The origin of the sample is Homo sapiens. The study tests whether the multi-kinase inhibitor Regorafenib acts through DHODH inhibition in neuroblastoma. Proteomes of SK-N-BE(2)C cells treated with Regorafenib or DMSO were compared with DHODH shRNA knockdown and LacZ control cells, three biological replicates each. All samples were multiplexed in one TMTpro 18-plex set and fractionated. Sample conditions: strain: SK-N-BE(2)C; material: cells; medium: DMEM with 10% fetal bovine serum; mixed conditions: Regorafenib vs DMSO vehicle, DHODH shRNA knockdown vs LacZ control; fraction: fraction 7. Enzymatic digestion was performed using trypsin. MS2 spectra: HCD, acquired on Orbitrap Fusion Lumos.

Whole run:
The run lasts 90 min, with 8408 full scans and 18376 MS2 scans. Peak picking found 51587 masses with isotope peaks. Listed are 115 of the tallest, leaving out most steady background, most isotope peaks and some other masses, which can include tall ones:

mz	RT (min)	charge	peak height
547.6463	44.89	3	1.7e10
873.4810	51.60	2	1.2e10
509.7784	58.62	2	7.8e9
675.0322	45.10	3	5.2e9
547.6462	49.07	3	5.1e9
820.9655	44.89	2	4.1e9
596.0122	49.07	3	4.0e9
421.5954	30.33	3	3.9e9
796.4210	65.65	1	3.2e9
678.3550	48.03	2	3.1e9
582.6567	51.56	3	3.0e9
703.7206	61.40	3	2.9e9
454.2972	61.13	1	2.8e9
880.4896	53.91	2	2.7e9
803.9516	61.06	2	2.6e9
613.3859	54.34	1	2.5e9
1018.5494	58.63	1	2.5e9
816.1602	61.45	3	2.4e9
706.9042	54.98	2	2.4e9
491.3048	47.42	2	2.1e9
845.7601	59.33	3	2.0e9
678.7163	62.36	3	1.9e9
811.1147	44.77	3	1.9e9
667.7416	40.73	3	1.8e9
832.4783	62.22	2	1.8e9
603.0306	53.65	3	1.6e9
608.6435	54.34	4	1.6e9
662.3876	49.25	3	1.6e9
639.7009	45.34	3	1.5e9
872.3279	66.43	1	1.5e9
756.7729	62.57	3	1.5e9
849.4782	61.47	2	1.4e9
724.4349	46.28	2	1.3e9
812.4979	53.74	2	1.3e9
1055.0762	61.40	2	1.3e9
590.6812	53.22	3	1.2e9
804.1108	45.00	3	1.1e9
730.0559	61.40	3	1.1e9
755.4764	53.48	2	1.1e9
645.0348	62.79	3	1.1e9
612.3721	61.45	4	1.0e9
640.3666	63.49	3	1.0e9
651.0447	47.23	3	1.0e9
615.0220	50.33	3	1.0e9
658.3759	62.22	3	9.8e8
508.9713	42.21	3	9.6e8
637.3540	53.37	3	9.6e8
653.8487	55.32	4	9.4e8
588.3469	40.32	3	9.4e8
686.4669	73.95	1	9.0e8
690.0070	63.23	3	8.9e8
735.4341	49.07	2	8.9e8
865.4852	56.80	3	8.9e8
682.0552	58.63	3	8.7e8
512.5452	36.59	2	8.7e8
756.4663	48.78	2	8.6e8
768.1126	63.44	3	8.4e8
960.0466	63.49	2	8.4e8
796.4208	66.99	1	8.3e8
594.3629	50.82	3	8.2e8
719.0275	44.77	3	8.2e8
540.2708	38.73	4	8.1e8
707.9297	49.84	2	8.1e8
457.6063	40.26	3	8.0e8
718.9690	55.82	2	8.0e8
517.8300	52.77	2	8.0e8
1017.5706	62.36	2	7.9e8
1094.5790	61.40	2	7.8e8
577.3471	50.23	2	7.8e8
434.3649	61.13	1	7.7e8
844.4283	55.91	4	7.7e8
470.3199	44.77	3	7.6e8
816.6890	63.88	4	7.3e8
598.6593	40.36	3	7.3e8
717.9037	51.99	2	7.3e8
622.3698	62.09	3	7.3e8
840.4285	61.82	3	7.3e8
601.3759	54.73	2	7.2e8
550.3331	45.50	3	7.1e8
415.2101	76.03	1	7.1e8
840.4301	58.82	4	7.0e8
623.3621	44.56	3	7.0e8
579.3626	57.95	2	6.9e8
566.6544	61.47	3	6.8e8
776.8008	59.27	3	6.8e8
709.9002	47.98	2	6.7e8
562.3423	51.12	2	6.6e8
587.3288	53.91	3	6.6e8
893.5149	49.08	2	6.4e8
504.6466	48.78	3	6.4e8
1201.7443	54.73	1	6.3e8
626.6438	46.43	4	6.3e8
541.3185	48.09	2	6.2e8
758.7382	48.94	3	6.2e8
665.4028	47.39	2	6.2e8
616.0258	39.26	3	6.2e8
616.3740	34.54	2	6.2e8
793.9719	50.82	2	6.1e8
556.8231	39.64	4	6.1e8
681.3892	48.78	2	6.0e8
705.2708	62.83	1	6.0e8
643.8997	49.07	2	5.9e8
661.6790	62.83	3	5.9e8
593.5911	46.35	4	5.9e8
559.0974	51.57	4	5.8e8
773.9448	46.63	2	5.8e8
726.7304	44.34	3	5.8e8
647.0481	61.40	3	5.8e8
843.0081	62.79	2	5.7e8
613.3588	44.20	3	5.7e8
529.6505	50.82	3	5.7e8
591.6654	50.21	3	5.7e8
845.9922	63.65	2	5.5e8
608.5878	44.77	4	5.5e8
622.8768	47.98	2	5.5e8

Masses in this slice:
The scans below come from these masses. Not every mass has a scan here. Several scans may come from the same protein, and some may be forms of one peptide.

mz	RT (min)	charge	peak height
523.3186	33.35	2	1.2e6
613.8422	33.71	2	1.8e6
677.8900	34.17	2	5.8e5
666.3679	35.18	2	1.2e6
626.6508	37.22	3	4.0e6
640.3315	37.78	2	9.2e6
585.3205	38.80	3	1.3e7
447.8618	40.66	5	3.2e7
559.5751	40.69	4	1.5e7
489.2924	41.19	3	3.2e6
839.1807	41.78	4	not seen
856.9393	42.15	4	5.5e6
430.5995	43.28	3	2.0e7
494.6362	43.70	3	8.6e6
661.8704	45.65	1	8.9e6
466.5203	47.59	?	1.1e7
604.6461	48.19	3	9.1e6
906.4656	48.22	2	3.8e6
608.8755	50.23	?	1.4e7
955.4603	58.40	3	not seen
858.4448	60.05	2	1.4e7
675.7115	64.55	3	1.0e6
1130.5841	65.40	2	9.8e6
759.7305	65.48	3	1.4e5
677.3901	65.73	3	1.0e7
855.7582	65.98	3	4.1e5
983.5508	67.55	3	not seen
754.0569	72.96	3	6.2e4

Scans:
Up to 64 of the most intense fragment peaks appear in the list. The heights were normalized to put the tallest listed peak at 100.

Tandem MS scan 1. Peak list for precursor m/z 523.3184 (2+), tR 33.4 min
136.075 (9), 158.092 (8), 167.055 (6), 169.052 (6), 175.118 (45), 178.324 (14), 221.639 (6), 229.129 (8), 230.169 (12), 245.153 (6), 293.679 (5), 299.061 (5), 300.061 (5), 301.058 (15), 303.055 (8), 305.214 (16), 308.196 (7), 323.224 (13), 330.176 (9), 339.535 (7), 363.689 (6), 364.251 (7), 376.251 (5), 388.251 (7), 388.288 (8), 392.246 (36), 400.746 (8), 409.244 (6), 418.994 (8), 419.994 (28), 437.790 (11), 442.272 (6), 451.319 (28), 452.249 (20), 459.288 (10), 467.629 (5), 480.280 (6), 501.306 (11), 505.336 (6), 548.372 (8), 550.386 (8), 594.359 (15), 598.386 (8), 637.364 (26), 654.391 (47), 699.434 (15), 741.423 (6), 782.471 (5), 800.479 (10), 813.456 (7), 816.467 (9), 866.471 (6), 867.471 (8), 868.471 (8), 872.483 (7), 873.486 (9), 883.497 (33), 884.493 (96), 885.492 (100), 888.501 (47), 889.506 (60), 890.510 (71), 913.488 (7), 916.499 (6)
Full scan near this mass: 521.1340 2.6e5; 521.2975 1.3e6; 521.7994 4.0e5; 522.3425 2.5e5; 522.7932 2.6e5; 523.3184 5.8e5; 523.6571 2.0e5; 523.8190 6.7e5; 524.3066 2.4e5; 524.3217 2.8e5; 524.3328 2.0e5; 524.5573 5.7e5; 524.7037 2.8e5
Peak annotations: y1-NH3 at 158.092 | y1 at 175.118 | intact tag at 305.214 | a1 at 364.251 | b1 at 392.246 | y6-NH3 at 637.364 | y6 at 654.391
Rank 1: (tmtpro)-SPLTAPR
Confidence: low
Source protein: Protein FAM181B (FAM181B, A6NEQ2), if the peptide is right

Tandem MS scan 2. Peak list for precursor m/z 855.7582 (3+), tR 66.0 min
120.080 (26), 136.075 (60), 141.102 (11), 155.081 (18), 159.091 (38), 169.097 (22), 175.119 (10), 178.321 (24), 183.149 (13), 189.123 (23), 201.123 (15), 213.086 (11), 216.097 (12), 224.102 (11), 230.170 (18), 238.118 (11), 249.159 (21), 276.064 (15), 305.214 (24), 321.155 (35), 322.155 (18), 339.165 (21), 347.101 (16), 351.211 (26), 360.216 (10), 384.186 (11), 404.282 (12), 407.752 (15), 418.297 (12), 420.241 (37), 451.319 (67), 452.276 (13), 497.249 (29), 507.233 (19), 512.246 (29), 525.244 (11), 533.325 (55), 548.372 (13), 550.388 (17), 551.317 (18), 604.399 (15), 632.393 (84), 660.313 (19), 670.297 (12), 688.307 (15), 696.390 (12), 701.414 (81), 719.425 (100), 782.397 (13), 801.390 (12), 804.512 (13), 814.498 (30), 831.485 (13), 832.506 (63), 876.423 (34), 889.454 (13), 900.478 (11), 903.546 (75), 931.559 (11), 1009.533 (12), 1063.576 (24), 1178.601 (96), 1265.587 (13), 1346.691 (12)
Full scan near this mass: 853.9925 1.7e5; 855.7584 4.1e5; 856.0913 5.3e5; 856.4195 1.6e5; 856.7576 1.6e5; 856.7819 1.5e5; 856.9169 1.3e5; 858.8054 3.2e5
Peak annotations: Imm-Y at 136.075 | internal PA-CO at 141.102 | internal PG at 155.081 | Imm-W at 159.091 | internal PA at 169.097 | y2 at 189.123 | internal SL at 201.123 | internal DP at 213.086 | internal SQ at 216.097 | internal C(cam)D at 276.064 | intact tag at 305.214 | internal PGPS at 339.165 | internal AC(cam)D at 347.101 | internal PASQ at 384.186 | b1 at 420.241 | internal PASQQ at 512.246 | internal PGPSW at 525.244 | b2 at 533.325 | a3 at 604.399 | b3 at 632.393 | internal PGPSWY at 688.307 | b4-H2O at 701.414 | b4 at 719.425 | a5 at 804.512 | b5-H2O at 814.498 | b5 at 832.506 | y8 at 876.423 | b6 at 903.546 | b7 at 1063.576 | b8 at 1178.601 | b10 at 1346.691
Rank 1: (tmtpro)-DLVSLAC(cam)DPASQQPGPSWYLG
Confidence: very high
Source protein: Isoform 5 of Nuclear factor 1 C-type (NFIC, P08651-5)

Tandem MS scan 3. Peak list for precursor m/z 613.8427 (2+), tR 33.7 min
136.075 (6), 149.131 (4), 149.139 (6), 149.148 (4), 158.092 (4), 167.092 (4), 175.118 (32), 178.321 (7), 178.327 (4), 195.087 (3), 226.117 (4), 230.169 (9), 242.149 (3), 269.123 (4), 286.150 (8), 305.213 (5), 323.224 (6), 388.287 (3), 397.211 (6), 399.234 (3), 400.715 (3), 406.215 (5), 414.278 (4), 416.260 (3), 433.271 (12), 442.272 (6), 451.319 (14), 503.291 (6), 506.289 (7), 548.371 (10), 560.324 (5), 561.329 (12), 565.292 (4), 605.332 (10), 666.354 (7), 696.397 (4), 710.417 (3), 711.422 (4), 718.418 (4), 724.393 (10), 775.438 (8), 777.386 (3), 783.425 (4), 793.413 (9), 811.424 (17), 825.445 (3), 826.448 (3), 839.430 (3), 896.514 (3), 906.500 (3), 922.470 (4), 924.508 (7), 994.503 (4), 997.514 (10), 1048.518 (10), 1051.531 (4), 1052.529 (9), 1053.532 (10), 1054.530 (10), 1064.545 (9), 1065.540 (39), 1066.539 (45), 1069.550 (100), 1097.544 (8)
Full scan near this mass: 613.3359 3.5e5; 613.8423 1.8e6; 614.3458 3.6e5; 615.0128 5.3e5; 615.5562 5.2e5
Peak annotations: Imm-Y at 136.075 | y1-NH3 at 158.092 | y1 at 175.118 | y2-NH3 at 286.150 | intact tag at 305.213 | y3-NH3 at 399.234 | y3 at 416.260 | b1 at 433.271 | y4 at 503.291 | b2 at 561.329 | prec-NH3++ at 605.332 | y5 at 666.354 | a3 at 696.397 | b3 at 724.393 | y6-NH3 at 777.386 | a4 at 783.425 | b4-H2O at 793.413 | b4 at 811.424 | a5 at 896.514 | b5-H2O at 906.500 | b5 at 924.508
Rank 1: (tmtpro)-QQYSIQR
Confidence: very high
Source protein: Ubiquitin-protein ligase E3C (UBE3C, Q15386)

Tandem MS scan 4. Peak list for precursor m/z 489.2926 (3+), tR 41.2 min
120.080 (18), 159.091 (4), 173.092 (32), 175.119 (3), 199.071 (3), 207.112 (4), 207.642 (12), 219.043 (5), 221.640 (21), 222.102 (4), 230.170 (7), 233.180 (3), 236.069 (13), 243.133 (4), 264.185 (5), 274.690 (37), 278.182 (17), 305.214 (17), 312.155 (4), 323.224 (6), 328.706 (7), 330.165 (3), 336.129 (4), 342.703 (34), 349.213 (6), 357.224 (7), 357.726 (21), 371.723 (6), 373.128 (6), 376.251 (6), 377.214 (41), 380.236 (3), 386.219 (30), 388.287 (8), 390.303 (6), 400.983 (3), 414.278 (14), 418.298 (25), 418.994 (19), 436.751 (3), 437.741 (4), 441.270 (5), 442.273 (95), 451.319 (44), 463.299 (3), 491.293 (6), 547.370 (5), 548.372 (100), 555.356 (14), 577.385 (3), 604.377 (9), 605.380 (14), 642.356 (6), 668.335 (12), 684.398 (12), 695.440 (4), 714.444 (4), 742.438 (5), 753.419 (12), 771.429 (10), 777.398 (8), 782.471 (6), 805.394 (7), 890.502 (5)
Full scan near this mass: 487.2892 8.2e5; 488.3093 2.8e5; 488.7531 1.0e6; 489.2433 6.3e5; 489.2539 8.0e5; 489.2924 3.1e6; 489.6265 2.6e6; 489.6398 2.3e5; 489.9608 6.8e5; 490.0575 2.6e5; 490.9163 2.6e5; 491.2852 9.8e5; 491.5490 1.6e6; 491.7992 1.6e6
Peak annotations: Imm-F at 120.080 | b1++ at 221.640 | internal LE at 243.133 | y2++ at 274.690 | b2++ at 278.182 | intact tag at 305.214 | internal LES-H2O at 312.155 | internal LES at 330.165 | b3++ at 342.703 | b4-H2O++ at 377.214 | b4++ at 386.219 | a1 at 414.278 | b1 at 442.273 | y1 at 451.319 | y2 at 548.372 | b2 at 555.356 | b3 at 684.398 | y3 at 695.440 | b4-H2O at 753.419 | b4 at 771.429 | y4 at 782.471
Rank 1: (tmtpro)-HLESFPK(tmtpro)
Confidence: very high
Source protein: Small ribosomal subunit protein mS31 (MRPS31, Q92665)

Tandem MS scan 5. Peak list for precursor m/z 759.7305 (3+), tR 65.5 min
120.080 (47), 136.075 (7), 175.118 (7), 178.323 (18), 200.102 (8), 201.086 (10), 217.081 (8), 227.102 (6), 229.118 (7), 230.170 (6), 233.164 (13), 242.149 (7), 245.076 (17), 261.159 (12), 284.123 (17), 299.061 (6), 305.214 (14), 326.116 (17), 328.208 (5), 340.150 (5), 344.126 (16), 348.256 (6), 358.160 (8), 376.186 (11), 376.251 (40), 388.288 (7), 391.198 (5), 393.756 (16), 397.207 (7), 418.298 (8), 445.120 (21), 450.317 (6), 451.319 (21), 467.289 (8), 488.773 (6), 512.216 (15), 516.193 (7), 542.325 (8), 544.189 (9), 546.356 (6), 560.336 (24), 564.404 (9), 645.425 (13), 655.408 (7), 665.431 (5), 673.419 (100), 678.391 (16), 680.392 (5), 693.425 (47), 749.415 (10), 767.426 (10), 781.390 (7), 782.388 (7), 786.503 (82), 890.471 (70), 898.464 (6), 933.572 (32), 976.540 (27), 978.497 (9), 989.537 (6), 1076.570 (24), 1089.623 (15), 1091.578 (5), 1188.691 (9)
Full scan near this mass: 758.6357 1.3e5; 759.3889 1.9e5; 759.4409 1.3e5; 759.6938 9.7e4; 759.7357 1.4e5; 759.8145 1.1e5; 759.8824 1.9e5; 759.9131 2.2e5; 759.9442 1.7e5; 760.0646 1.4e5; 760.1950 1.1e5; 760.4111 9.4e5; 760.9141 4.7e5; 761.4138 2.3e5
Peak annotations: Imm-F at 120.080 | y1 at 175.118 | intact tag at 305.214 | b1 at 418.298 | b3 at 680.392 | b4-H2O at 749.415 | b4 at 767.426 | y8 at 978.497 | y9 at 1091.578
Rank 1: (tmtpro)-LDFSM(ox)AEALNQEFLATR picked at isotope +1
Confidence: very low
Source protein: Peripherin (PRPH, P41219), if the peptide is right

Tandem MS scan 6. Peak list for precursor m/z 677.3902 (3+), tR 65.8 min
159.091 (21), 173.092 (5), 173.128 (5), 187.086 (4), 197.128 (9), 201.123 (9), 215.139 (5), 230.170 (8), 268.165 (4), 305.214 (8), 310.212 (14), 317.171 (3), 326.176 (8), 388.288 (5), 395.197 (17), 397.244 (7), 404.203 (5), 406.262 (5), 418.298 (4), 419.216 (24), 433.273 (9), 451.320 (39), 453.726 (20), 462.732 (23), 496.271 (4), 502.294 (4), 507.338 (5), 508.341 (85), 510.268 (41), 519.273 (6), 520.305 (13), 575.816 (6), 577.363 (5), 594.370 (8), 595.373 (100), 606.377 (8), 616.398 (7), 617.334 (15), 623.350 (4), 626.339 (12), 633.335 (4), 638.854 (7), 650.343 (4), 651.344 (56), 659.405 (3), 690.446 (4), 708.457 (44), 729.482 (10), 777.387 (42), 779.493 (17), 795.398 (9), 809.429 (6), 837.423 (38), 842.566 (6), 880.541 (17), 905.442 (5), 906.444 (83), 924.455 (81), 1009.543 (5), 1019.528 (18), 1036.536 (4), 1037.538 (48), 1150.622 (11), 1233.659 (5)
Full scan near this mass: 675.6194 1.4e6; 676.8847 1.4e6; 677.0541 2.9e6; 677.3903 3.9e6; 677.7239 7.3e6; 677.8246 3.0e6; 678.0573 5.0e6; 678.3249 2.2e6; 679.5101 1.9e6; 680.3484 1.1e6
Peak annotations: Imm-W at 159.091 | internal TA at 173.092 | internal SL-CO at 173.128 | internal LT-H2O at 197.128 | internal SL at 201.123 | internal LT at 215.139 | intact tag at 305.214 | b1 at 433.273 | y1 at 451.320 | b2-H2O at 502.294 | y2 at 508.341 | b2 at 520.305 | y3-H2O at 577.363 | y3 at 595.373 | a3 at 623.350 | b3-H2O at 633.335 | b3 at 651.344 | y4-H2O at 690.446 | y4 at 708.457 | y5 at 779.493 | a4 at 809.429 | b4 at 837.423 | y6 at 880.541 | b5-H2O at 906.444 | b5 at 924.455 | a6 at 1009.543 | b6-H2O at 1019.528 | b6 at 1037.538 | b7 at 1150.622 | b8-H2O at 1233.659
Rank 1: (tmtpro)-QSMWSLLTALSGK(tmtpro)
Confidence: very high
Source protein: Condensin complex subunit 2 (NCAPH, Q15003)

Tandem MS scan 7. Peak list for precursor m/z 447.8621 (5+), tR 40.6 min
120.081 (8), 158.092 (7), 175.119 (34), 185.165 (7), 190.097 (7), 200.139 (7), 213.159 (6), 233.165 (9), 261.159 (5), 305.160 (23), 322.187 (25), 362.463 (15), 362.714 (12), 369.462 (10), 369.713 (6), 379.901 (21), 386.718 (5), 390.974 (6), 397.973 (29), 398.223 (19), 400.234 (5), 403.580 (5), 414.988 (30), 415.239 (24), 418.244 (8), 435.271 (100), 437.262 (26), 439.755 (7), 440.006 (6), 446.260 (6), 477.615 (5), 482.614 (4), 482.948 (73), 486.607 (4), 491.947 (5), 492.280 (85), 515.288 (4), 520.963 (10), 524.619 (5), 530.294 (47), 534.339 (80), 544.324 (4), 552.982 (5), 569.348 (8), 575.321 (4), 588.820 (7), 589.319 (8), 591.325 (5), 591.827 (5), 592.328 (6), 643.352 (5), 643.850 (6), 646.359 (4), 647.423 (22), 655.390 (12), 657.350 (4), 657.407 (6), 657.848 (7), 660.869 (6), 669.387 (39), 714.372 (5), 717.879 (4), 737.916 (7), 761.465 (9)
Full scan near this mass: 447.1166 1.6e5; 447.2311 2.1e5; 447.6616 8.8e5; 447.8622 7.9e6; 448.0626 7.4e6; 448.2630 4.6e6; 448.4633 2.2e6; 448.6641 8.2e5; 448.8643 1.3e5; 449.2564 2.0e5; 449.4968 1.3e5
Peak annotations: Imm-F at 120.081 | y1-NH3 at 158.092 | y1 at 175.119 | internal LV-CO at 185.165 | internal LV at 213.159 | internal LF-CO at 233.165 | internal LF at 261.159 | y2-NH3 at 305.160 | y2 at 322.187 | b4+++ at 379.901 | b5+++ at 403.580 | y3-NH3 at 418.244 | y3 at 435.271 | b7+++ at 492.280 | b8+++ at 530.294 | y4 at 534.339 | b4++ at 569.348 | y5 at 647.423 | b6-NH3++ at 660.869 | b6++ at 669.387 | b7++ at 737.916 | y6 at 761.465
Rank 1: (tmtpro)-K(tmtpro)REDAEHNLVLFR
Confidence: very high
Source protein: Peripherin (PRPH, P41219)

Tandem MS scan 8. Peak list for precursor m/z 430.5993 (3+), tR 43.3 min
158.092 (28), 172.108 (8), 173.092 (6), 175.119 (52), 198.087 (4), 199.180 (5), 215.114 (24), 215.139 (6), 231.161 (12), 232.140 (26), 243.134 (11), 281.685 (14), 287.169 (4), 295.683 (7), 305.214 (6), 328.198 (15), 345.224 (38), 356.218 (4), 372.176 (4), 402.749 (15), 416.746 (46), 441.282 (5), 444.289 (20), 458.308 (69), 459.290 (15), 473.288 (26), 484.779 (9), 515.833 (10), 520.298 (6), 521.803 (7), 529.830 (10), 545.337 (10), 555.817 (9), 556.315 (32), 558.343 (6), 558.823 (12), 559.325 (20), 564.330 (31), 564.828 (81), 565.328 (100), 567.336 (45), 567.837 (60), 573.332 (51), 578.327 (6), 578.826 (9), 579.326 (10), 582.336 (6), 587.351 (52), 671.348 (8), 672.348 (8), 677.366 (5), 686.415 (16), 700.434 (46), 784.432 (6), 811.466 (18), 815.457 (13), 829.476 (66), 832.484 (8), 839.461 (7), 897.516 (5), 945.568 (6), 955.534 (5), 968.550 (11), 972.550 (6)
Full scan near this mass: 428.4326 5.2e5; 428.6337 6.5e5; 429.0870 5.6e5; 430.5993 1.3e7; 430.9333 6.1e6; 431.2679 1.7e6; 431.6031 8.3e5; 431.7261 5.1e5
Peak annotations: y1-NH3 at 158.092 | y1 at 175.119 | y2-NH3 at 215.114 | internal EL-CO at 215.139 | b1++ at 231.161 | y2 at 232.140 | internal EL at 243.134 | b2-NH3++ at 287.169 | b2++ at 295.683 | intact tag at 305.214 | y3-NH3 at 328.198 | y3 at 345.224 | internal LEL at 356.218 | internal ELE at 372.176 | b4++ at 416.746 | y4-NH3 at 441.282 | y4 at 458.308 | b5++ at 473.288 | b6++ at 529.830 | b7++ at 558.343 | b2-NH3 at 573.332 | y5 at 587.351 | b3-NH3 at 686.415 | y6 at 700.434 | y7-H2O at 811.466 | b4-NH3 at 815.457 | y7 at 829.476 | b4 at 832.484 | b5 at 945.568
Rank 1: (tmtpro)-RELELLGR
Confidence: very high
Source protein: Peripherin (PRPH, P41219)

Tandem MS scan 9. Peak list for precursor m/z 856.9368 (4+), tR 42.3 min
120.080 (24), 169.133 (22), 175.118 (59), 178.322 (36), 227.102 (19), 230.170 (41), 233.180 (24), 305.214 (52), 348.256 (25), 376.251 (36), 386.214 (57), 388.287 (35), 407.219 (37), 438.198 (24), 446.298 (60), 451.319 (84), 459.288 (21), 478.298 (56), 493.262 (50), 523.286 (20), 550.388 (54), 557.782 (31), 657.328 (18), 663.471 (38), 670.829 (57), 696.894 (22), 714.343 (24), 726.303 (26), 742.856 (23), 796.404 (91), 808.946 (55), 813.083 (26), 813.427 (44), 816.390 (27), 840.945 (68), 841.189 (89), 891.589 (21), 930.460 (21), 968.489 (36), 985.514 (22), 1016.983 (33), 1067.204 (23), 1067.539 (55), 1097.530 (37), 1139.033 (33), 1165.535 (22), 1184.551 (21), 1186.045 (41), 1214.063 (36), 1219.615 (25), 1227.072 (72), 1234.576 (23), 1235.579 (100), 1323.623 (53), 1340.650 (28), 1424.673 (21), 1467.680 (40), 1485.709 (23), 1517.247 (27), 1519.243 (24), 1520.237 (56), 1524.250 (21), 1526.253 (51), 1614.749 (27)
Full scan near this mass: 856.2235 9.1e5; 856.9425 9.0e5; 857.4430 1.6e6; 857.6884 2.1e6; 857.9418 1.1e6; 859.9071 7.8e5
Peak annotations: Imm-F at 120.080 | y1 at 175.118 | internal PE at 227.102 | intact tag at 305.214 | a1 at 348.256 | b1 at 376.251 | y3 at 386.214 | y7++ at 407.219 | internal PPGGE at 438.198 | b2-CH4SO at 459.288 | b3++ at 478.298 | y9++ at 493.262 | b2 at 523.286 | y10++ at 557.782 | y12++ at 670.829 | b8++ at 696.894 | y13++ at 714.343 | y14++ at 742.856 | y7-NH3 at 796.404 | y7 at 813.427 | y15++ at 816.390 | b11++ at 840.945 | b3-CH4SO at 891.589 | y9-NH3 at 968.489 | y9 at 985.514 | y19++ at 1016.983 | y10-NH3 at 1097.530 | y24-NH3++ at 1227.072 | y24++ at 1235.579 | y12-NH3 at 1323.623 | y12 at 1340.650 | y14-NH3 at 1467.680 | y15-NH3 at 1614.749
Rank 1: (tmtpro)-AM(ox)K(tmtpro)PPGGESSNLFGSPEEATPSSRPNR
Confidence: very high
Source protein: Jupiter microtubule associated homolog 2 (JPT2, Q9H910)

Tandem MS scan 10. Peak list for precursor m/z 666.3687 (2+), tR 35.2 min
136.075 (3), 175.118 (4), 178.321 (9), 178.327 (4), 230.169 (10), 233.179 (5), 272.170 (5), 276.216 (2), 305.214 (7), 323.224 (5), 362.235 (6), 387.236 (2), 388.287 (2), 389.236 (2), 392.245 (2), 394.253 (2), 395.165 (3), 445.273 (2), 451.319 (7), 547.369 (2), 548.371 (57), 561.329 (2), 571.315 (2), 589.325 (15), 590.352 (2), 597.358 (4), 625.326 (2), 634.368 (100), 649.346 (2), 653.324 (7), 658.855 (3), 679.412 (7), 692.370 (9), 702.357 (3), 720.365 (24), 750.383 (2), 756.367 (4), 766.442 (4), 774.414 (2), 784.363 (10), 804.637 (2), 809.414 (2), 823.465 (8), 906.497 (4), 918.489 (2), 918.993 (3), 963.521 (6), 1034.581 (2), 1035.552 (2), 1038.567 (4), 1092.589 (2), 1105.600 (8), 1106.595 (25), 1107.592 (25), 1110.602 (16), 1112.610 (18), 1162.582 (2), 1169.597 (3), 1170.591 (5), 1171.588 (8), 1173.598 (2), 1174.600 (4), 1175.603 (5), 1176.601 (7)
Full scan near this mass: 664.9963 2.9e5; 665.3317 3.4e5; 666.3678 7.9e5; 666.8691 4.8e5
Peak annotations: intact tag at 305.214 | b1 at 362.235 | b2-CH4SO at 445.273 | y1 at 451.319 | y2 at 548.371 | b4-CH4SO at 589.325 | a4 at 625.326 | prec-CH4SO++ at 634.368 | b4 at 653.324 | y3 at 679.412 | b5-CH4SO at 720.365 | a5 at 756.367 | y4 at 766.442 | b5 at 784.363 | y5 at 823.465 | y6-CH4SO at 906.497
Rank 1: (tmtpro)-GM(ox)GSMPK(tmtpro)
Confidence: very high
Source protein: Coronin-1B (CORO1B, Q9BR76)

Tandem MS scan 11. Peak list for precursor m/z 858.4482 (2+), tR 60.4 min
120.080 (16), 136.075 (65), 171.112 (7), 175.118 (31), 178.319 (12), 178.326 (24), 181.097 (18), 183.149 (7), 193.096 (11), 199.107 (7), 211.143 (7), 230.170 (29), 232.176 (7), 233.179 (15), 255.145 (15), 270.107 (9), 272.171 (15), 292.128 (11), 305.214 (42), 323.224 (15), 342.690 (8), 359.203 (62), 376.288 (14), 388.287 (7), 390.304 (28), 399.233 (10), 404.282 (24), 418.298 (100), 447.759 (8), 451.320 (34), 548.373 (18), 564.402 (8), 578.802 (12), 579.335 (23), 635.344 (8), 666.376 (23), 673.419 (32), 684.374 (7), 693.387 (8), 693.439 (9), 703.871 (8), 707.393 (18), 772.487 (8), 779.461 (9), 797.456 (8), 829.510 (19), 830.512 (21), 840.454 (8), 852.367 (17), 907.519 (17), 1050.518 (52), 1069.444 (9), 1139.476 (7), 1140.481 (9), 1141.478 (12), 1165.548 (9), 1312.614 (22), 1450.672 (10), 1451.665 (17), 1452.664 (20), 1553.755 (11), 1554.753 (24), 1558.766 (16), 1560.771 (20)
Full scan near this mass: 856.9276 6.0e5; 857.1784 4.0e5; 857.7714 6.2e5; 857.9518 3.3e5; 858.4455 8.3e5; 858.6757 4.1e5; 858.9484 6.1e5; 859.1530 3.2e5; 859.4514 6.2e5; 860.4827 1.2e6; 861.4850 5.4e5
Peak annotations: Imm-F at 120.080 | y1 at 175.118 | y2-NH3 at 255.145 | y2 at 272.171 | intact tag at 305.214 | y3 at 359.203 | a1 at 376.288 | b1 at 404.282 | b3 at 666.376 | b4 at 779.461 | b5 at 907.519 | y9 at 1050.518 | y10 at 1165.548 | y11 at 1312.614
Rank 1: (tmtpro)-VFDLQFSTDSPR
Confidence: very high
Source protein: Condensin complex subunit 2 (NCAPH, Q15003)

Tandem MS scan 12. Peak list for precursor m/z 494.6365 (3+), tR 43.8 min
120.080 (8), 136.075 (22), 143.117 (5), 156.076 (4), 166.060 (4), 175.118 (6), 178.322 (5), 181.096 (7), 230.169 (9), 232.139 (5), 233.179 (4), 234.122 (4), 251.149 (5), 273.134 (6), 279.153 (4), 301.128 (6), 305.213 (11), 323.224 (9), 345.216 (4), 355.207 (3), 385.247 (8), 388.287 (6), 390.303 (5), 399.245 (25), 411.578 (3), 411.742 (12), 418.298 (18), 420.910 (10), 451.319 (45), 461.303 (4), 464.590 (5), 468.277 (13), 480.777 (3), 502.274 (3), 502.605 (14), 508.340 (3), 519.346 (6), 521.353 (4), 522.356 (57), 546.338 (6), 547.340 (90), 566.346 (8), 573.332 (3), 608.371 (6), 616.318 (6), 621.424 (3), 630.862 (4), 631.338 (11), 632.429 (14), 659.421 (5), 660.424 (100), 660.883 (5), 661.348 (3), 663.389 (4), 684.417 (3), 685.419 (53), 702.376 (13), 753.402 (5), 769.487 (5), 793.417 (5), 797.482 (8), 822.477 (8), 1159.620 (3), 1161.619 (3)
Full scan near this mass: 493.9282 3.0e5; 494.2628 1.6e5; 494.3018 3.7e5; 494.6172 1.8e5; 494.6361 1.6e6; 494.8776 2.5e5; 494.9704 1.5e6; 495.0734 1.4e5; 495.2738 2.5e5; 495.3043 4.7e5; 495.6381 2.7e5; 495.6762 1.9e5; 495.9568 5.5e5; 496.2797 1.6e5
Peak annotations: Imm-Y at 136.075 | internal IH at 251.149 | internal HY-CO at 273.134 | internal HY at 301.128 | intact tag at 305.213 | a1 at 390.303 | b4++ at 399.245 | y4++ at 411.742 | b1 at 418.298 | y1 at 451.319 | b5++ at 480.777 | a2 at 519.346 | y2 at 522.356 | b2 at 547.340 | a3 at 632.429 | b3 at 660.424 | y3 at 685.419 | a4 at 769.487 | b4 at 797.482 | y4 at 822.477
Rank 1: (tmtpro)-IEIHYAK(tmtpro)
Confidence: very high
Source protein: Condensin complex subunit 2 (NCAPH, Q15003)

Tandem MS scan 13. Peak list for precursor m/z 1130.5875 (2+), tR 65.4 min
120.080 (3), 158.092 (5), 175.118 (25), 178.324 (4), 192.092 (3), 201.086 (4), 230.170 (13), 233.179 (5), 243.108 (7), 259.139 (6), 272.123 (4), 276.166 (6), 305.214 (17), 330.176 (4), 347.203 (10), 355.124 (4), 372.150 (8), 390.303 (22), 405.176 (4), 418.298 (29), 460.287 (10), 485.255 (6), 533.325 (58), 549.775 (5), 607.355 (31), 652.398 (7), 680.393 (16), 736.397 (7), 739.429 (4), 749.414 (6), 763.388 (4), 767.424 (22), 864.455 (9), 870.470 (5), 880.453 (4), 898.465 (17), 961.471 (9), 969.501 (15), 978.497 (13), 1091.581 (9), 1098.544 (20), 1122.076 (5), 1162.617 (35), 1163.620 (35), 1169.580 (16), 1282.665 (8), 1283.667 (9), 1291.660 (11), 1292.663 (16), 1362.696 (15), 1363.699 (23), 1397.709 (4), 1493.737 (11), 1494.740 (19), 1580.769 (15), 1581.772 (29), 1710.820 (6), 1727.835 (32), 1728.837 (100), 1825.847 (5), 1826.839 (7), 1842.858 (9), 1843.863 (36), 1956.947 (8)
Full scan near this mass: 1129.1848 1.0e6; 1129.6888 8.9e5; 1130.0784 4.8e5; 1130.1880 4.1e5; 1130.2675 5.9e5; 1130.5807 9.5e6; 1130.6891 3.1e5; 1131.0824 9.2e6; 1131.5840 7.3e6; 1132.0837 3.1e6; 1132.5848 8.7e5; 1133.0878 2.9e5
Peak annotations: Imm-F at 120.080 | y1-NH3 at 158.092 | y1 at 175.118 | internal AE at 201.086 | internal NQ at 243.108 | y2-NH3 at 259.139 | internal AEA at 272.123 | y2 at 276.166 | intact tag at 305.214 | y3-NH3 at 330.176 | y3 at 347.203 | internal NQE at 372.150 | a1 at 390.303 | internal QEF at 405.176 | b1 at 418.298 | y4 at 460.287 | b2 at 533.325 | y5 at 607.355 | a3 at 652.398 | b3 at 680.393 | y6 at 736.397 | a4 at 739.429 | b4-H2O at 749.414 | b4 at 767.424 | y7 at 864.455 | a5 at 870.470 | b5-H2O at 880.453 | b5 at 898.465 | y8-NH3 at 961.471 | b6 at 969.501 | y8 at 978.497 | y9 at 1091.581 | b7 at 1098.544 | prec-NH3++ at 1122.076 | y10 at 1162.617 | y10 isotope at 1163.620 | b8 at 1169.580 | b9 at 1282.665 | b9 isotope at 1283.667 | y11 at 1291.660 | y11 isotope at 1292.663 | y12 at 1362.696 | y12 isotope at 1363.699 | y13 at 1493.737 | y13 isotope at 1494.740 | y14 at 1580.769 | y15-NH3 at 1710.820 | y15 at 1727.835 | y16-NH3 at 1825.847 | y16-NH3 isotope at 1826.839 | y16 at 1842.858
Rank 1: (tmtpro)-LDFSMAEALNQEFLATR
Confidence: high
Source protein: Peripherin (PRPH, P41219)

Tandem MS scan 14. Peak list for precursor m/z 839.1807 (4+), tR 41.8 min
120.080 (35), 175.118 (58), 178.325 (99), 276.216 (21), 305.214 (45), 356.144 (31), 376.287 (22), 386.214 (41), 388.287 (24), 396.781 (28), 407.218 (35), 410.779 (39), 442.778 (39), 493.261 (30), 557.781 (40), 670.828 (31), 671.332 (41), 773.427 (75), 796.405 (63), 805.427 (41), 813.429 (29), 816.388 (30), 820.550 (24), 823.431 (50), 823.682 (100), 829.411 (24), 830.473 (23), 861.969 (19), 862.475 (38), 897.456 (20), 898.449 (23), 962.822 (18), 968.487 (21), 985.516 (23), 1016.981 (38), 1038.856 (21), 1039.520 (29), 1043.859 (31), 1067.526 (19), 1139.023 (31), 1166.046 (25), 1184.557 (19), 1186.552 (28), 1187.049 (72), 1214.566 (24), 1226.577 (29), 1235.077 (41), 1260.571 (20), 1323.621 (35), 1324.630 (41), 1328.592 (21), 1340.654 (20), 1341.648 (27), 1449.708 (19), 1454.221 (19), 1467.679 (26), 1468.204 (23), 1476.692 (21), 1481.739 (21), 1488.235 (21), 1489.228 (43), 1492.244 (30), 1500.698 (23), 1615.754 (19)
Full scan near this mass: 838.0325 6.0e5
Compared with scan 9, this peptide measures about 71.02 Da lighter. The peaks in common include that scan's y7++, y9, y9++, y10++, y12, y12++, y15++ and y19++. Moved by the same mass, divided by the ion's charge: scan 9's b3++ to 442.778 (b2++ here), b11++ to 805.427 (b10++ here).
Peak annotations: Imm-F at 120.080 | y1 at 175.118 | intact tag at 305.214 | internal PEE at 356.144 | y3 at 386.214 | y7++ at 407.218 | b2++ at 442.778 | y9++ at 493.261 | y10++ at 557.781 | y12++ at 670.828 | y12++ isotope at 671.332 | y7-NH3 at 796.405 | b10++ at 805.427 | y7 at 813.429 | y15++ at 816.388 | b2-CH4SO at 820.550 | b11++ at 861.969 | b11++ isotope at 862.475 | y8-NH3 at 897.456 | y9-NH3 at 968.487 | y9 at 985.516 | y19++ at 1016.981 | y23++ at 1187.049 | y11-NH3 at 1226.577 | y12-NH3 at 1323.621 | y12-NH3 isotope at 1324.630 | y12 at 1340.654 | y12 isotope at 1341.648 | y14-NH3 at 1467.679
Rank 1: (tmtpro)-M(ox)K(tmtpro)PPGGESSNLFGSPEEATPSSRPNR
Confidence: high
Source protein: Jupiter microtubule associated homolog 2 (JPT2, Q9H910)

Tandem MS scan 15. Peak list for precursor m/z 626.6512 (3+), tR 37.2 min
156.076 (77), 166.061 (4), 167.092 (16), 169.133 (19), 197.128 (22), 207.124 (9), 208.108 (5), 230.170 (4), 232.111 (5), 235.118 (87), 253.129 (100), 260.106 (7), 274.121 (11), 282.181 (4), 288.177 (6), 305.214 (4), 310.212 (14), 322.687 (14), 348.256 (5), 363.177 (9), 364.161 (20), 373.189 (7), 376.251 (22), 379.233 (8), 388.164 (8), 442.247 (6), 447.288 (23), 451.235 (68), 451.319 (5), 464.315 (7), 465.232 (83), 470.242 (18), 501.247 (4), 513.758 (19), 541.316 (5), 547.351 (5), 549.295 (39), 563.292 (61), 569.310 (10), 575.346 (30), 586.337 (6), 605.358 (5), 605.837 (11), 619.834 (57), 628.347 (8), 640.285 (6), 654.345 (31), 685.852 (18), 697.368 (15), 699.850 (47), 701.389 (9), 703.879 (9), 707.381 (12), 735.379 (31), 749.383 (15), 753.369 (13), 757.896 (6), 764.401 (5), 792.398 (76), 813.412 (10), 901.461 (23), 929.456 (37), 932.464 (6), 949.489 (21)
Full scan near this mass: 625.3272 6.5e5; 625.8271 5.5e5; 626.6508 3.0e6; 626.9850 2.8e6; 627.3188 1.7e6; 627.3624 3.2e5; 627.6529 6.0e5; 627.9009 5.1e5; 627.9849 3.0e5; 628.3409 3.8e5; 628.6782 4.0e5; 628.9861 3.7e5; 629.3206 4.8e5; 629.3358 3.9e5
Peak annotations: y1 at 156.076 | internal PV-CO at 169.133 | internal PV at 197.128 | internal C(cam)V-CO at 232.111 | y2-H2O at 235.118 | y2 at 253.129 | internal C(cam)V at 260.106 | internal LC(cam) at 274.121 | intact tag at 305.214 | internal PVL at 310.212 | a1 at 348.256 | y3-H2O at 363.177 | y3-NH3 at 364.161 | internal VLC(cam) at 373.189 | b1 at 376.251 | internal C(cam)VQ at 388.164 | b2 at 447.288 | b6++ at 465.232 | internal PVLC(cam) at 470.242 | internal LC(cam)VQ at 501.247 | b7++ at 513.758 | a3 at 547.351 | b8++ at 563.292 | internal PVLC(cam)V at 569.310 | b3 at 575.346 | b9++ at 619.834 | y5 at 640.285 | internal PVLC(cam)VQ at 697.368 | b10++ at 699.850 | a4 at 707.381 | b4 at 735.379 | b11++ at 749.383 | y6 at 753.369 | a5 at 764.401 | b5 at 792.398 | b12++ at 813.412 | a6 at 901.461 | b6 at 929.456 | y8-NH3 at 932.464 | y8 at 949.489
Rank 1: (tmtpro)-AAQC(cam)GHPVLC(cam)VQPH
Confidence: very high
Source protein: Isoform 5 of Nuclear factor 1 C-type (NFIC, P08651-5) (or a close relative)

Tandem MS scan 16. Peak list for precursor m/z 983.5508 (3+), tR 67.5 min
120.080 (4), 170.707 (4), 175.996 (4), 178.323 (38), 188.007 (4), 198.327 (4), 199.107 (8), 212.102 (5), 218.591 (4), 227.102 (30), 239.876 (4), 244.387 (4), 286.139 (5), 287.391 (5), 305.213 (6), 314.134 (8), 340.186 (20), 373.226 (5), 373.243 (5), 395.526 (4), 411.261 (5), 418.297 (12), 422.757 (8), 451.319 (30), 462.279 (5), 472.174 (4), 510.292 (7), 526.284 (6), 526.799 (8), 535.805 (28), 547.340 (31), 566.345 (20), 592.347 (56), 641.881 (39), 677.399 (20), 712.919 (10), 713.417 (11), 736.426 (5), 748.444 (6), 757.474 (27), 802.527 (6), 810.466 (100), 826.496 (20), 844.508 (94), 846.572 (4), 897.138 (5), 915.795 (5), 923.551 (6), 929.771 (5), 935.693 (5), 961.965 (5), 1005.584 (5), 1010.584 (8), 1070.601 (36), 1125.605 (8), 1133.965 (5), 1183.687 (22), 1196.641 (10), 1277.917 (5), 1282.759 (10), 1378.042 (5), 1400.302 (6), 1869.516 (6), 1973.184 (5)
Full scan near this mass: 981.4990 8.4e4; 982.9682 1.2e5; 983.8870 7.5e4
Peak annotations: Imm-F at 120.080 | internal EP-CO at 199.107 | internal EP at 227.102 | internal VAD at 286.139 | intact tag at 305.213 | internal SPE at 314.134 | internal EPL at 340.186 | b1 at 418.297 | y1 at 451.319 | y5++ at 462.279 | internal PELVA at 510.292 | b2 at 547.340 | y2 at 566.345 | y3 at 713.417 | b4 at 757.474 | y4 at 810.466 | b5-H2O at 826.496 | b5 at 844.508 | y5 at 923.551 | y6 at 1010.584 | b7 at 1070.601 | y7 at 1125.605 | b8 at 1183.687 | y8 at 1196.641 | b9 at 1282.759
Rank 1: (tmtpro)-IEPLSPELVAAASAVADSLPFDK(tmtpro)
Confidence: very high
Source protein: Small ribosomal subunit protein mS31 (MRPS31, Q92665)

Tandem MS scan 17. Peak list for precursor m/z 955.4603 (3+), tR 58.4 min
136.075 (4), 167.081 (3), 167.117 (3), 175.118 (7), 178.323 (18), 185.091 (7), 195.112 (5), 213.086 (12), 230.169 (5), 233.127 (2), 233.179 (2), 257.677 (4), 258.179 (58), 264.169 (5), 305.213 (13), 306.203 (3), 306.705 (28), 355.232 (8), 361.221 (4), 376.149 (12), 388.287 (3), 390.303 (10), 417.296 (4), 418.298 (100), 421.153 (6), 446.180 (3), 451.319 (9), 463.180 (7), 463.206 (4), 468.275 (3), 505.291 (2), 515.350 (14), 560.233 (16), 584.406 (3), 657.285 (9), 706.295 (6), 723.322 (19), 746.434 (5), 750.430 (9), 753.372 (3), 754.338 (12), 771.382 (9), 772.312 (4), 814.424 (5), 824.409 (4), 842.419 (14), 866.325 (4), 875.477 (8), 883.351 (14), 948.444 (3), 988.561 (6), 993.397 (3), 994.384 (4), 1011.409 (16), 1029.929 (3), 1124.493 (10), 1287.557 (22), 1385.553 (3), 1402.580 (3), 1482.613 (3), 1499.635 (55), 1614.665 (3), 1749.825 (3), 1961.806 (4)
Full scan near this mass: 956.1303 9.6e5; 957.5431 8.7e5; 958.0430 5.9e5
Peak annotations: Imm-Y at 136.075 | internal PS-H2O at 167.081 | internal PP-CO at 167.117 | y1 at 175.118 | internal PS at 185.091 | internal PP at 195.112 | internal DP at 213.086 | intact tag at 305.213 | internal YDP at 376.149 | a1 at 390.303 | b1 at 418.298 | internal C(cam)PY at 421.153 | y3-NH3 at 446.180 | internal PSYD at 463.180 | y3 at 463.206 | b2 at 515.350 | internal PPSYD at 560.233 | a3 at 584.406 | internal PPPSYD at 657.285 | y5-NH3 at 706.295 | y5 at 723.322 | y6-NH3 at 866.325 | y6 at 883.351 | y7-NH3 at 994.384 | y7 at 1011.409 | y16++ at 1029.929 | y8 at 1124.493 | y9 at 1287.557 | y10-NH3 at 1385.553 | y10 at 1402.580 | y11-NH3 at 1482.613 | y11 at 1499.635 | y12 at 1614.665 | y15 at 1961.806
Rank 1: (tmtpro)-LPPPPPPSYDPDYIQC(cam)PYC(cam)QR
Confidence: very high
Source protein: Zinc finger C2HC domain-containing protein 1A (ZC2HC1A, Q96GY0)

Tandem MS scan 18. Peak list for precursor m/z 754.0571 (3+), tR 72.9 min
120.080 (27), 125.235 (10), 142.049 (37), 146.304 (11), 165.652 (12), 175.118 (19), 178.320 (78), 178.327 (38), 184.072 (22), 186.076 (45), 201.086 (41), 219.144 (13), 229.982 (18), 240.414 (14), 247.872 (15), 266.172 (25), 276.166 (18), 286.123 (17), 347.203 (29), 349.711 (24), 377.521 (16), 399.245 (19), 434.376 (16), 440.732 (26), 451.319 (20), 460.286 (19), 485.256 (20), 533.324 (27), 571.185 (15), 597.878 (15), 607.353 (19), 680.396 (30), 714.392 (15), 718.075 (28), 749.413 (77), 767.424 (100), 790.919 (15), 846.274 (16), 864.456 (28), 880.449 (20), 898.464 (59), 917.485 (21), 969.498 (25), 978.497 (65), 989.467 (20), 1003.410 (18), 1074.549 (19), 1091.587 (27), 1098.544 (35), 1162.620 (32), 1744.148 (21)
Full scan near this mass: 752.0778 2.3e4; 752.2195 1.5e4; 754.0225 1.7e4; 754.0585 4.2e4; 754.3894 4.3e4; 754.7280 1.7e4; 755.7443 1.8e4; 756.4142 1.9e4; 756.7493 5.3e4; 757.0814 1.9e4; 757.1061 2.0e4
The same neutral mass as scan 13, in a different charge state, but 7 min later. The peaks in common include scan 13's y2, y3, y4, y5, y7, y8, y9 and y10.
Peak annotations: Imm-F at 120.080 | y1 at 175.118 | internal AE at 201.086 | y2 at 276.166 | y3 at 347.203 | y4 at 460.286 | b2 at 533.324 | y5 at 607.353 | b3 at 680.396 | b4-H2O at 749.413 | b4 at 767.424 | y7 at 864.456 | b5-H2O at 880.449 | b5 at 898.464 | b6 at 969.498 | y8 at 978.497 | y9-NH3 at 1074.549 | y9 at 1091.587 | b7 at 1098.544 | y10 at 1162.620
Rank 1: (tmtpro)-LDFSMAEALNQEFLATR
Confidence: very high
Source protein: Peripherin (PRPH, P41219)

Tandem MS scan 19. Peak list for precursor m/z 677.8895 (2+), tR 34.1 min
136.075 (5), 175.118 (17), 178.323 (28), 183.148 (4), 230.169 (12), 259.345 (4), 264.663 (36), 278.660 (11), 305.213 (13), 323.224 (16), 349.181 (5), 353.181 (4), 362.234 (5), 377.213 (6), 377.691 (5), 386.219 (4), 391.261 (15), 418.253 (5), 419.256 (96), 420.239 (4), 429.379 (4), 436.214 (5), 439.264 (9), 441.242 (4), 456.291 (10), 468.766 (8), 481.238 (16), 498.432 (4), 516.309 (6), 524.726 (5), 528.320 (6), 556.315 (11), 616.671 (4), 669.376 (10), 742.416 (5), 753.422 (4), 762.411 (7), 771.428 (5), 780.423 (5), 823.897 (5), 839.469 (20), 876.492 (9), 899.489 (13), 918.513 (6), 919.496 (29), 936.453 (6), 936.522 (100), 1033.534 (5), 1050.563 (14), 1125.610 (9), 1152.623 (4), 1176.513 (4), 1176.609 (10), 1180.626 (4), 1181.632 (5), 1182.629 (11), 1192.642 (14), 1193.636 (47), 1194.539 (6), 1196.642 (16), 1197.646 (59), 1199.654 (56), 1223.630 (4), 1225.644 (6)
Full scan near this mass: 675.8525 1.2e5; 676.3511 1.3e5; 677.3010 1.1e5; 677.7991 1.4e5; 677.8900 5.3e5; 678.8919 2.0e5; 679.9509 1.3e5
Peak annotations: y1 at 175.118 | intact tag at 305.213 | internal PPGT at 353.181 | a1 at 391.261 | b1 at 419.256 | y8++ at 420.239 | y4-NH3 at 439.264 | y4 at 456.291 | y9++ at 468.766 | internal PPGTQ at 481.238 | b2 at 516.309 | prec-NH3++ at 669.376 | y7 at 742.416 | b5-H2O at 753.422 | b5 at 771.428 | y8 at 839.469 | b6 at 899.489 | y9-H2O at 918.513 | y9-NH3 at 919.496 | y9 at 936.522
Rank 1: (tmtpro)-NPPGTQPIAR
Confidence: very high
Source protein: Neuronatin (NNAT, Q16517)

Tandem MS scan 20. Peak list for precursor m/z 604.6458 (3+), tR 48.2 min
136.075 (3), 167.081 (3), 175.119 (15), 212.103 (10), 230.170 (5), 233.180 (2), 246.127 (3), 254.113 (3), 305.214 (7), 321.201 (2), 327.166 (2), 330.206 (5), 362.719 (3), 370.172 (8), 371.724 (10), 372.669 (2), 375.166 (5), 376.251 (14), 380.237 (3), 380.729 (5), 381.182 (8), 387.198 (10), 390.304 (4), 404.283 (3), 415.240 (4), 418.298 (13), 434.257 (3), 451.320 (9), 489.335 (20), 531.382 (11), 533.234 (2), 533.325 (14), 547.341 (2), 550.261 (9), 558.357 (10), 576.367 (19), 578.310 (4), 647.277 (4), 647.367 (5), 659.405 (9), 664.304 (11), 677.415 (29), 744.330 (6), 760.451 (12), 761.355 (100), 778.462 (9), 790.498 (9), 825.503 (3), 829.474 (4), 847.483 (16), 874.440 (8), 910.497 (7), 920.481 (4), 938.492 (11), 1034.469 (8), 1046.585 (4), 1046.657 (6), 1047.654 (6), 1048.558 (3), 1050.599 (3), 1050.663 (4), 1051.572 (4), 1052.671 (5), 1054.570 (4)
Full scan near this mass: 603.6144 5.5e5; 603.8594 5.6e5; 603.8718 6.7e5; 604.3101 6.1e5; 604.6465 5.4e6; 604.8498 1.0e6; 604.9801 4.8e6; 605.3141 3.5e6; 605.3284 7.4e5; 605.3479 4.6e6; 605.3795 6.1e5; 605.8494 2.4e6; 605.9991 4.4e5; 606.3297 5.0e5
Peak annotations: Imm-Y at 136.075 | y1 at 175.119 | internal PN at 212.103 | intact tag at 305.214 | y3-NH3 at 370.172 | y6-NH3++ at 372.669 | internal TC(cam)I at 375.166 | b1 at 376.251 | y6++ at 381.182 | y3 at 387.198 | b2 at 489.335 | y4-NH3 at 533.234 | y4 at 550.261 | b3-H2O at 558.357 | b3 at 576.367 | y5-NH3 at 647.277 | b4-H2O at 659.405 | y5 at 664.304 | b4 at 677.415 | y6-NH3 at 744.330 | b5-H2O at 760.451 | y6 at 761.355 | b5 at 778.462 | y7 at 874.440 | a6 at 910.497 | b6-H2O at 920.481 | b6 at 938.492 | y8 at 1034.469 | b7 at 1051.572
Rank 1: (tmtpro)-AISTTC(cam)IPNYPDR
Confidence: very high
Source protein: Phosducin-like protein 3 (PDCL3, Q9H2J4)

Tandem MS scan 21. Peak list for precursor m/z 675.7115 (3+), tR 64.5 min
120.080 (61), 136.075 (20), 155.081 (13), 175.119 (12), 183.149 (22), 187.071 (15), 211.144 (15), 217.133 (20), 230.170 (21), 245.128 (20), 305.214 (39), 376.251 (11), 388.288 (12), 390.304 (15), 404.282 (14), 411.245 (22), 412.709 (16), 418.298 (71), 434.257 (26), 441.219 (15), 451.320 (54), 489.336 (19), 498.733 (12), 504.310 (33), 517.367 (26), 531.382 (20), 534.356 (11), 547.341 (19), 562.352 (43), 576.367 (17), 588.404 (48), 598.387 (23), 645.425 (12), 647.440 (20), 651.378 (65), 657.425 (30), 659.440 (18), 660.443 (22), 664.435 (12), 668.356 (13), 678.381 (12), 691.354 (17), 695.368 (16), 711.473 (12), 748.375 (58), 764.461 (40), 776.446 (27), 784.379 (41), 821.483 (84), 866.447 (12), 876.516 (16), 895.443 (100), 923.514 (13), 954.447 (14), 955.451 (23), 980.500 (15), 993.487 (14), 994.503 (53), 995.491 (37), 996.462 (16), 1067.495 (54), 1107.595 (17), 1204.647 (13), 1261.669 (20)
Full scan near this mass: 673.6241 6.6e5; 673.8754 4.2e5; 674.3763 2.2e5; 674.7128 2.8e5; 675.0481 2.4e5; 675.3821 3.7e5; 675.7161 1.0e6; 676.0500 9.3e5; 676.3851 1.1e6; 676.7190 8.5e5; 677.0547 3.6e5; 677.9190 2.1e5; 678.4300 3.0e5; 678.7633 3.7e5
Peak annotations: Imm-F at 120.080 | y1 at 175.119 | intact tag at 305.214 | b1 at 376.251 | b2 at 504.310 | b3 at 651.378 | y6 at 691.354 | y7 at 748.375 | b4 at 764.461 | b5 at 821.483 | y8 at 895.443 | y9 at 994.503 | y10 at 1107.595 | y11 at 1204.647 | y12 at 1261.669
Rank 1: (tmtpro)-AQFIGPLVFGGMNLTR
Confidence: very high
Source protein: Phosducin-like protein 3 (PDCL3, Q9H2J4)

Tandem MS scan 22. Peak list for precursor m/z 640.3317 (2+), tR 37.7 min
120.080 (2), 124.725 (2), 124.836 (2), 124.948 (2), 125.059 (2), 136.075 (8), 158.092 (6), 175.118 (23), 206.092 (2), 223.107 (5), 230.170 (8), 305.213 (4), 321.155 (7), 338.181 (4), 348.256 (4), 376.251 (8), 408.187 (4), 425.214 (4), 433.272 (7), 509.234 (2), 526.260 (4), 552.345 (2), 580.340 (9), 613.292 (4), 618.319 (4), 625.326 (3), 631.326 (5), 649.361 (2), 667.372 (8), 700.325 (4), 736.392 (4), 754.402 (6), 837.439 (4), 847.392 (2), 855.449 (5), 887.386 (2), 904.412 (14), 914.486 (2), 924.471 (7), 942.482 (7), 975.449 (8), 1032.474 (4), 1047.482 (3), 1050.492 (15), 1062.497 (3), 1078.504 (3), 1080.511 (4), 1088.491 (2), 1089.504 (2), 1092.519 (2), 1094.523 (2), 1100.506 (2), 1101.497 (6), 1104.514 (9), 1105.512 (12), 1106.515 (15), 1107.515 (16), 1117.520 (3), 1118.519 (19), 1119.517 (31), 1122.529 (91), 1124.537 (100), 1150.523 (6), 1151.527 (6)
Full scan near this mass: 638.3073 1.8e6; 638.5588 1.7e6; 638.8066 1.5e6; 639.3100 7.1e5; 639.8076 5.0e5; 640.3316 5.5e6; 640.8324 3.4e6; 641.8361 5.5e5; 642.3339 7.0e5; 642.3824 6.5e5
Peak annotations: Imm-F at 120.080 | Imm-Y at 136.075 | y1-NH3 at 158.092 | y1 at 175.118 | intact tag at 305.213 | y2-NH3 at 321.155 | y2 at 338.181 | a1 at 348.256 | b1 at 376.251 | y3-NH3 at 408.187 | y3 at 425.214 | b2 at 433.272 | y4-NH3 at 509.234 | y4 at 526.260 | a3 at 552.345 | b3 at 580.340 | y5 at 613.292 | prec-H2O++ at 631.326 | b4-H2O at 649.361 | b4 at 667.372 | y6 at 700.325 | b5-H2O at 736.392 | b5 at 754.402 | b6-H2O at 837.439 | y7 at 847.392 | b6 at 855.449 | y8-NH3 at 887.386 | y8 at 904.412 | a7 at 914.486 | b7-H2O at 924.471 | b7 at 942.482
Rank 1: (tmtpro)-AGFSSTSYR
Confidence: very high
Source protein: Peripherin (PRPH, P41219)

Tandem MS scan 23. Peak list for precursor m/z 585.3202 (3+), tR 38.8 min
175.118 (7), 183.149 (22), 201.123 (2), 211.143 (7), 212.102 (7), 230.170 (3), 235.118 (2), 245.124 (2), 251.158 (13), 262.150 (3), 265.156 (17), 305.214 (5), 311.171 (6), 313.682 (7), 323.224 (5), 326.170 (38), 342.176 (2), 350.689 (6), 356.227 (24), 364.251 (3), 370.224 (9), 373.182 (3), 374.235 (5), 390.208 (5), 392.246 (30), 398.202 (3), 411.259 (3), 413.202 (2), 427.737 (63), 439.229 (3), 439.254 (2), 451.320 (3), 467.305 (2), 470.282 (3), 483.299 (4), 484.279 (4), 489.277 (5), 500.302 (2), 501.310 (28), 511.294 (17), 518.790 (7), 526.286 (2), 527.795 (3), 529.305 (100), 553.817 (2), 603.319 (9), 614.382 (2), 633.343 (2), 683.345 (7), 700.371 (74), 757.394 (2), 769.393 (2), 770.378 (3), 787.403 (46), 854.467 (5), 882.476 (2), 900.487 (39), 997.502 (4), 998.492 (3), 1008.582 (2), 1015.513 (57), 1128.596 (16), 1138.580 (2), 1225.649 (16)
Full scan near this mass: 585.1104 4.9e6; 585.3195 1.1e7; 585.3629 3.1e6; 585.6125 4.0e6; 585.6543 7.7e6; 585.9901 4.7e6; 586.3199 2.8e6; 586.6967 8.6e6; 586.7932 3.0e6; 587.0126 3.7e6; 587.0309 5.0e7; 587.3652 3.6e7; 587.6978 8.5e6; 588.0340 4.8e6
Peak annotations: y1 at 175.118 | internal PL-CO at 183.149 | internal LS at 201.123 | internal PL at 211.143 | internal PN at 212.102 | internal HP at 235.118 | y2-NH3 at 245.124 | y2 at 262.150 | b2++ at 265.156 | intact tag at 305.214 | internal PNV at 311.171 | b3++ at 313.682 | internal PLD at 326.170 | y6-NH3++ at 342.176 | y6++ at 350.689 | a1 at 364.251 | b4++ at 370.224 | y3-NH3 at 373.182 | y3 at 390.208 | b1 at 392.246 | internal SPNV at 398.202 | internal DLSP at 413.202 | b5++ at 427.737 | internal PNVQ at 439.229 | internal PLDL at 439.254 | b6++ at 484.279 | y4 at 489.277 | a2 at 501.310 | b2-H2O at 511.294 | b7-H2O++ at 518.790 | internal PLDLS at 526.286 | b7++ at 527.795 | b2 at 529.305 | y5 at 603.319 | b9++ at 633.343 | y6-NH3 at 683.345 | y6 at 700.371 | y7-H2O at 769.393 | y7-NH3 at 770.378 | y7 at 787.403 | b5 at 854.467 | y8-H2O at 882.476 | y8 at 900.487 | y9-H2O at 997.502 | y9-NH3 at 998.492 | y9 at 1015.513 | y10 at 1128.596 | y11 at 1225.649
Rank 1: (tmtpro)-SHPLDLSPNVQSR
Confidence: very high
Source protein: Arf-GAP with SH3 domain, ANK repeat and PH domain-containing protein 1 (ASAP1, Q9ULH1)

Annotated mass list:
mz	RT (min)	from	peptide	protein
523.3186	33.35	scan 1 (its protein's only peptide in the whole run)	(tmtpro)-SPLTAPR (uncertain)	FAM181B, if the peptide is right (rests on one peptide)
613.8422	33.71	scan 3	(tmtpro)-QQYSIQR	UBE3C
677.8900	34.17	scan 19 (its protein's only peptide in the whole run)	(tmtpro)-NPPGTQPIAR	NNAT (rests on one peptide)
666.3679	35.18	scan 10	(tmtpro)-GM(ox)GSMPK(tmtpro)	CORO1B
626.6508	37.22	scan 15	(tmtpro)-AAQC(cam)GHPVLC(cam)VQPH	NFIC (or a close relative)
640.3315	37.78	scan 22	(tmtpro)-AGFSSTSYR	PRPH
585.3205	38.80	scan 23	(tmtpro)-SHPLDLSPNVQSR	ASAP1
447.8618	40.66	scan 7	(tmtpro)-K(tmtpro)REDAEHNLVLFR	PRPH
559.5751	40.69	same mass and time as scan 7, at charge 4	(tmtpro)-K(tmtpro)REDAEHNLVLFR	PRPH
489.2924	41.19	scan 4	(tmtpro)-HLESFPK(tmtpro)	MRPS31
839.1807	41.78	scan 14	(tmtpro)-M(ox)K(tmtpro)PPGGESSNLFGSPEEATPSSRPNR	JPT2
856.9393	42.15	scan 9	(tmtpro)-AM(ox)K(tmtpro)PPGGESSNLFGSPEEATPSSRPNR	JPT2
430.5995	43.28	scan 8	(tmtpro)-RELELLGR	PRPH
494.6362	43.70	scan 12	(tmtpro)-IEIHYAK(tmtpro)	NCAPH
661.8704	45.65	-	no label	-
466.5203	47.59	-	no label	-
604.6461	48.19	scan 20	(tmtpro)-AISTTC(cam)IPNYPDR	PDCL3
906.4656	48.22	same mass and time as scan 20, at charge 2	(tmtpro)-AISTTC(cam)IPNYPDR	PDCL3
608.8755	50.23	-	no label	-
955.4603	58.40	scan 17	(tmtpro)-LPPPPPPSYDPDYIQC(cam)PYC(cam)QR	ZC2HC1A
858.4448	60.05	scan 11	(tmtpro)-VFDLQFSTDSPR	NCAPH
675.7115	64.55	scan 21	(tmtpro)-AQFIGPLVFGGMNLTR	PDCL3
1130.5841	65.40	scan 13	(tmtpro)-LDFSMAEALNQEFLATR	PRPH
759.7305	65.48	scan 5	(tmtpro)-LDFSM(ox)AEALNQEFLATR picked at isotope +1 (only a guess)	PRPH, if the peptide is right
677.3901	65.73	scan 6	(tmtpro)-QSMWSLLTALSGK(tmtpro)	NCAPH
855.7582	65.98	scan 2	(tmtpro)-DLVSLAC(cam)DPASQQPGPSWYLG	NFIC
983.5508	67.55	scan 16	(tmtpro)-IEPLSPELVAAASAVADSLPFDK(tmtpro)	MRPS31
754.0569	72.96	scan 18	(tmtpro)-LDFSMAEALNQEFLATR	PRPH

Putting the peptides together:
- Scans 2 and 15: 2 peptides of Isoform 5 of Nuclear factor 1 C-type (NFIC, P08651-5). These scans cover residues 154-167 and 408-428 of its 428 residues. 1 of the peptides could also come from a close relative.
- Scans 4 and 16: 2 peptides of Small ribosomal subunit protein mS31 (MRPS31, Q92665). These scans cover residues 148-170 and 337-343 of its 395 residues.
- Scans 6, 11 and 12: 3 peptides of Condensin complex subunit 2 (NCAPH, Q15003). These scans cover residues 72-83, 631-637 and 649-661 of its 741 residues.
- Scans 7, 8, 13, 18 and 22: 4 peptides of Peripherin (PRPH, P41219). These scans cover residues 10-18, 78-94, 153-160 and 189-201 of its 470 residues. Scan 5 may belong here too.
- Scans 9 and 14: 2 peptides of Jupiter microtubule associated homolog 2 (JPT2, Q9H910). These scans cover residues 16-42 of its 190 residues.
- Scans 20 and 21: 2 peptides of Phosducin-like protein 3 (PDCL3, Q9H2J4). These scans cover residues 149-161 and 176-191 of its 239 residues.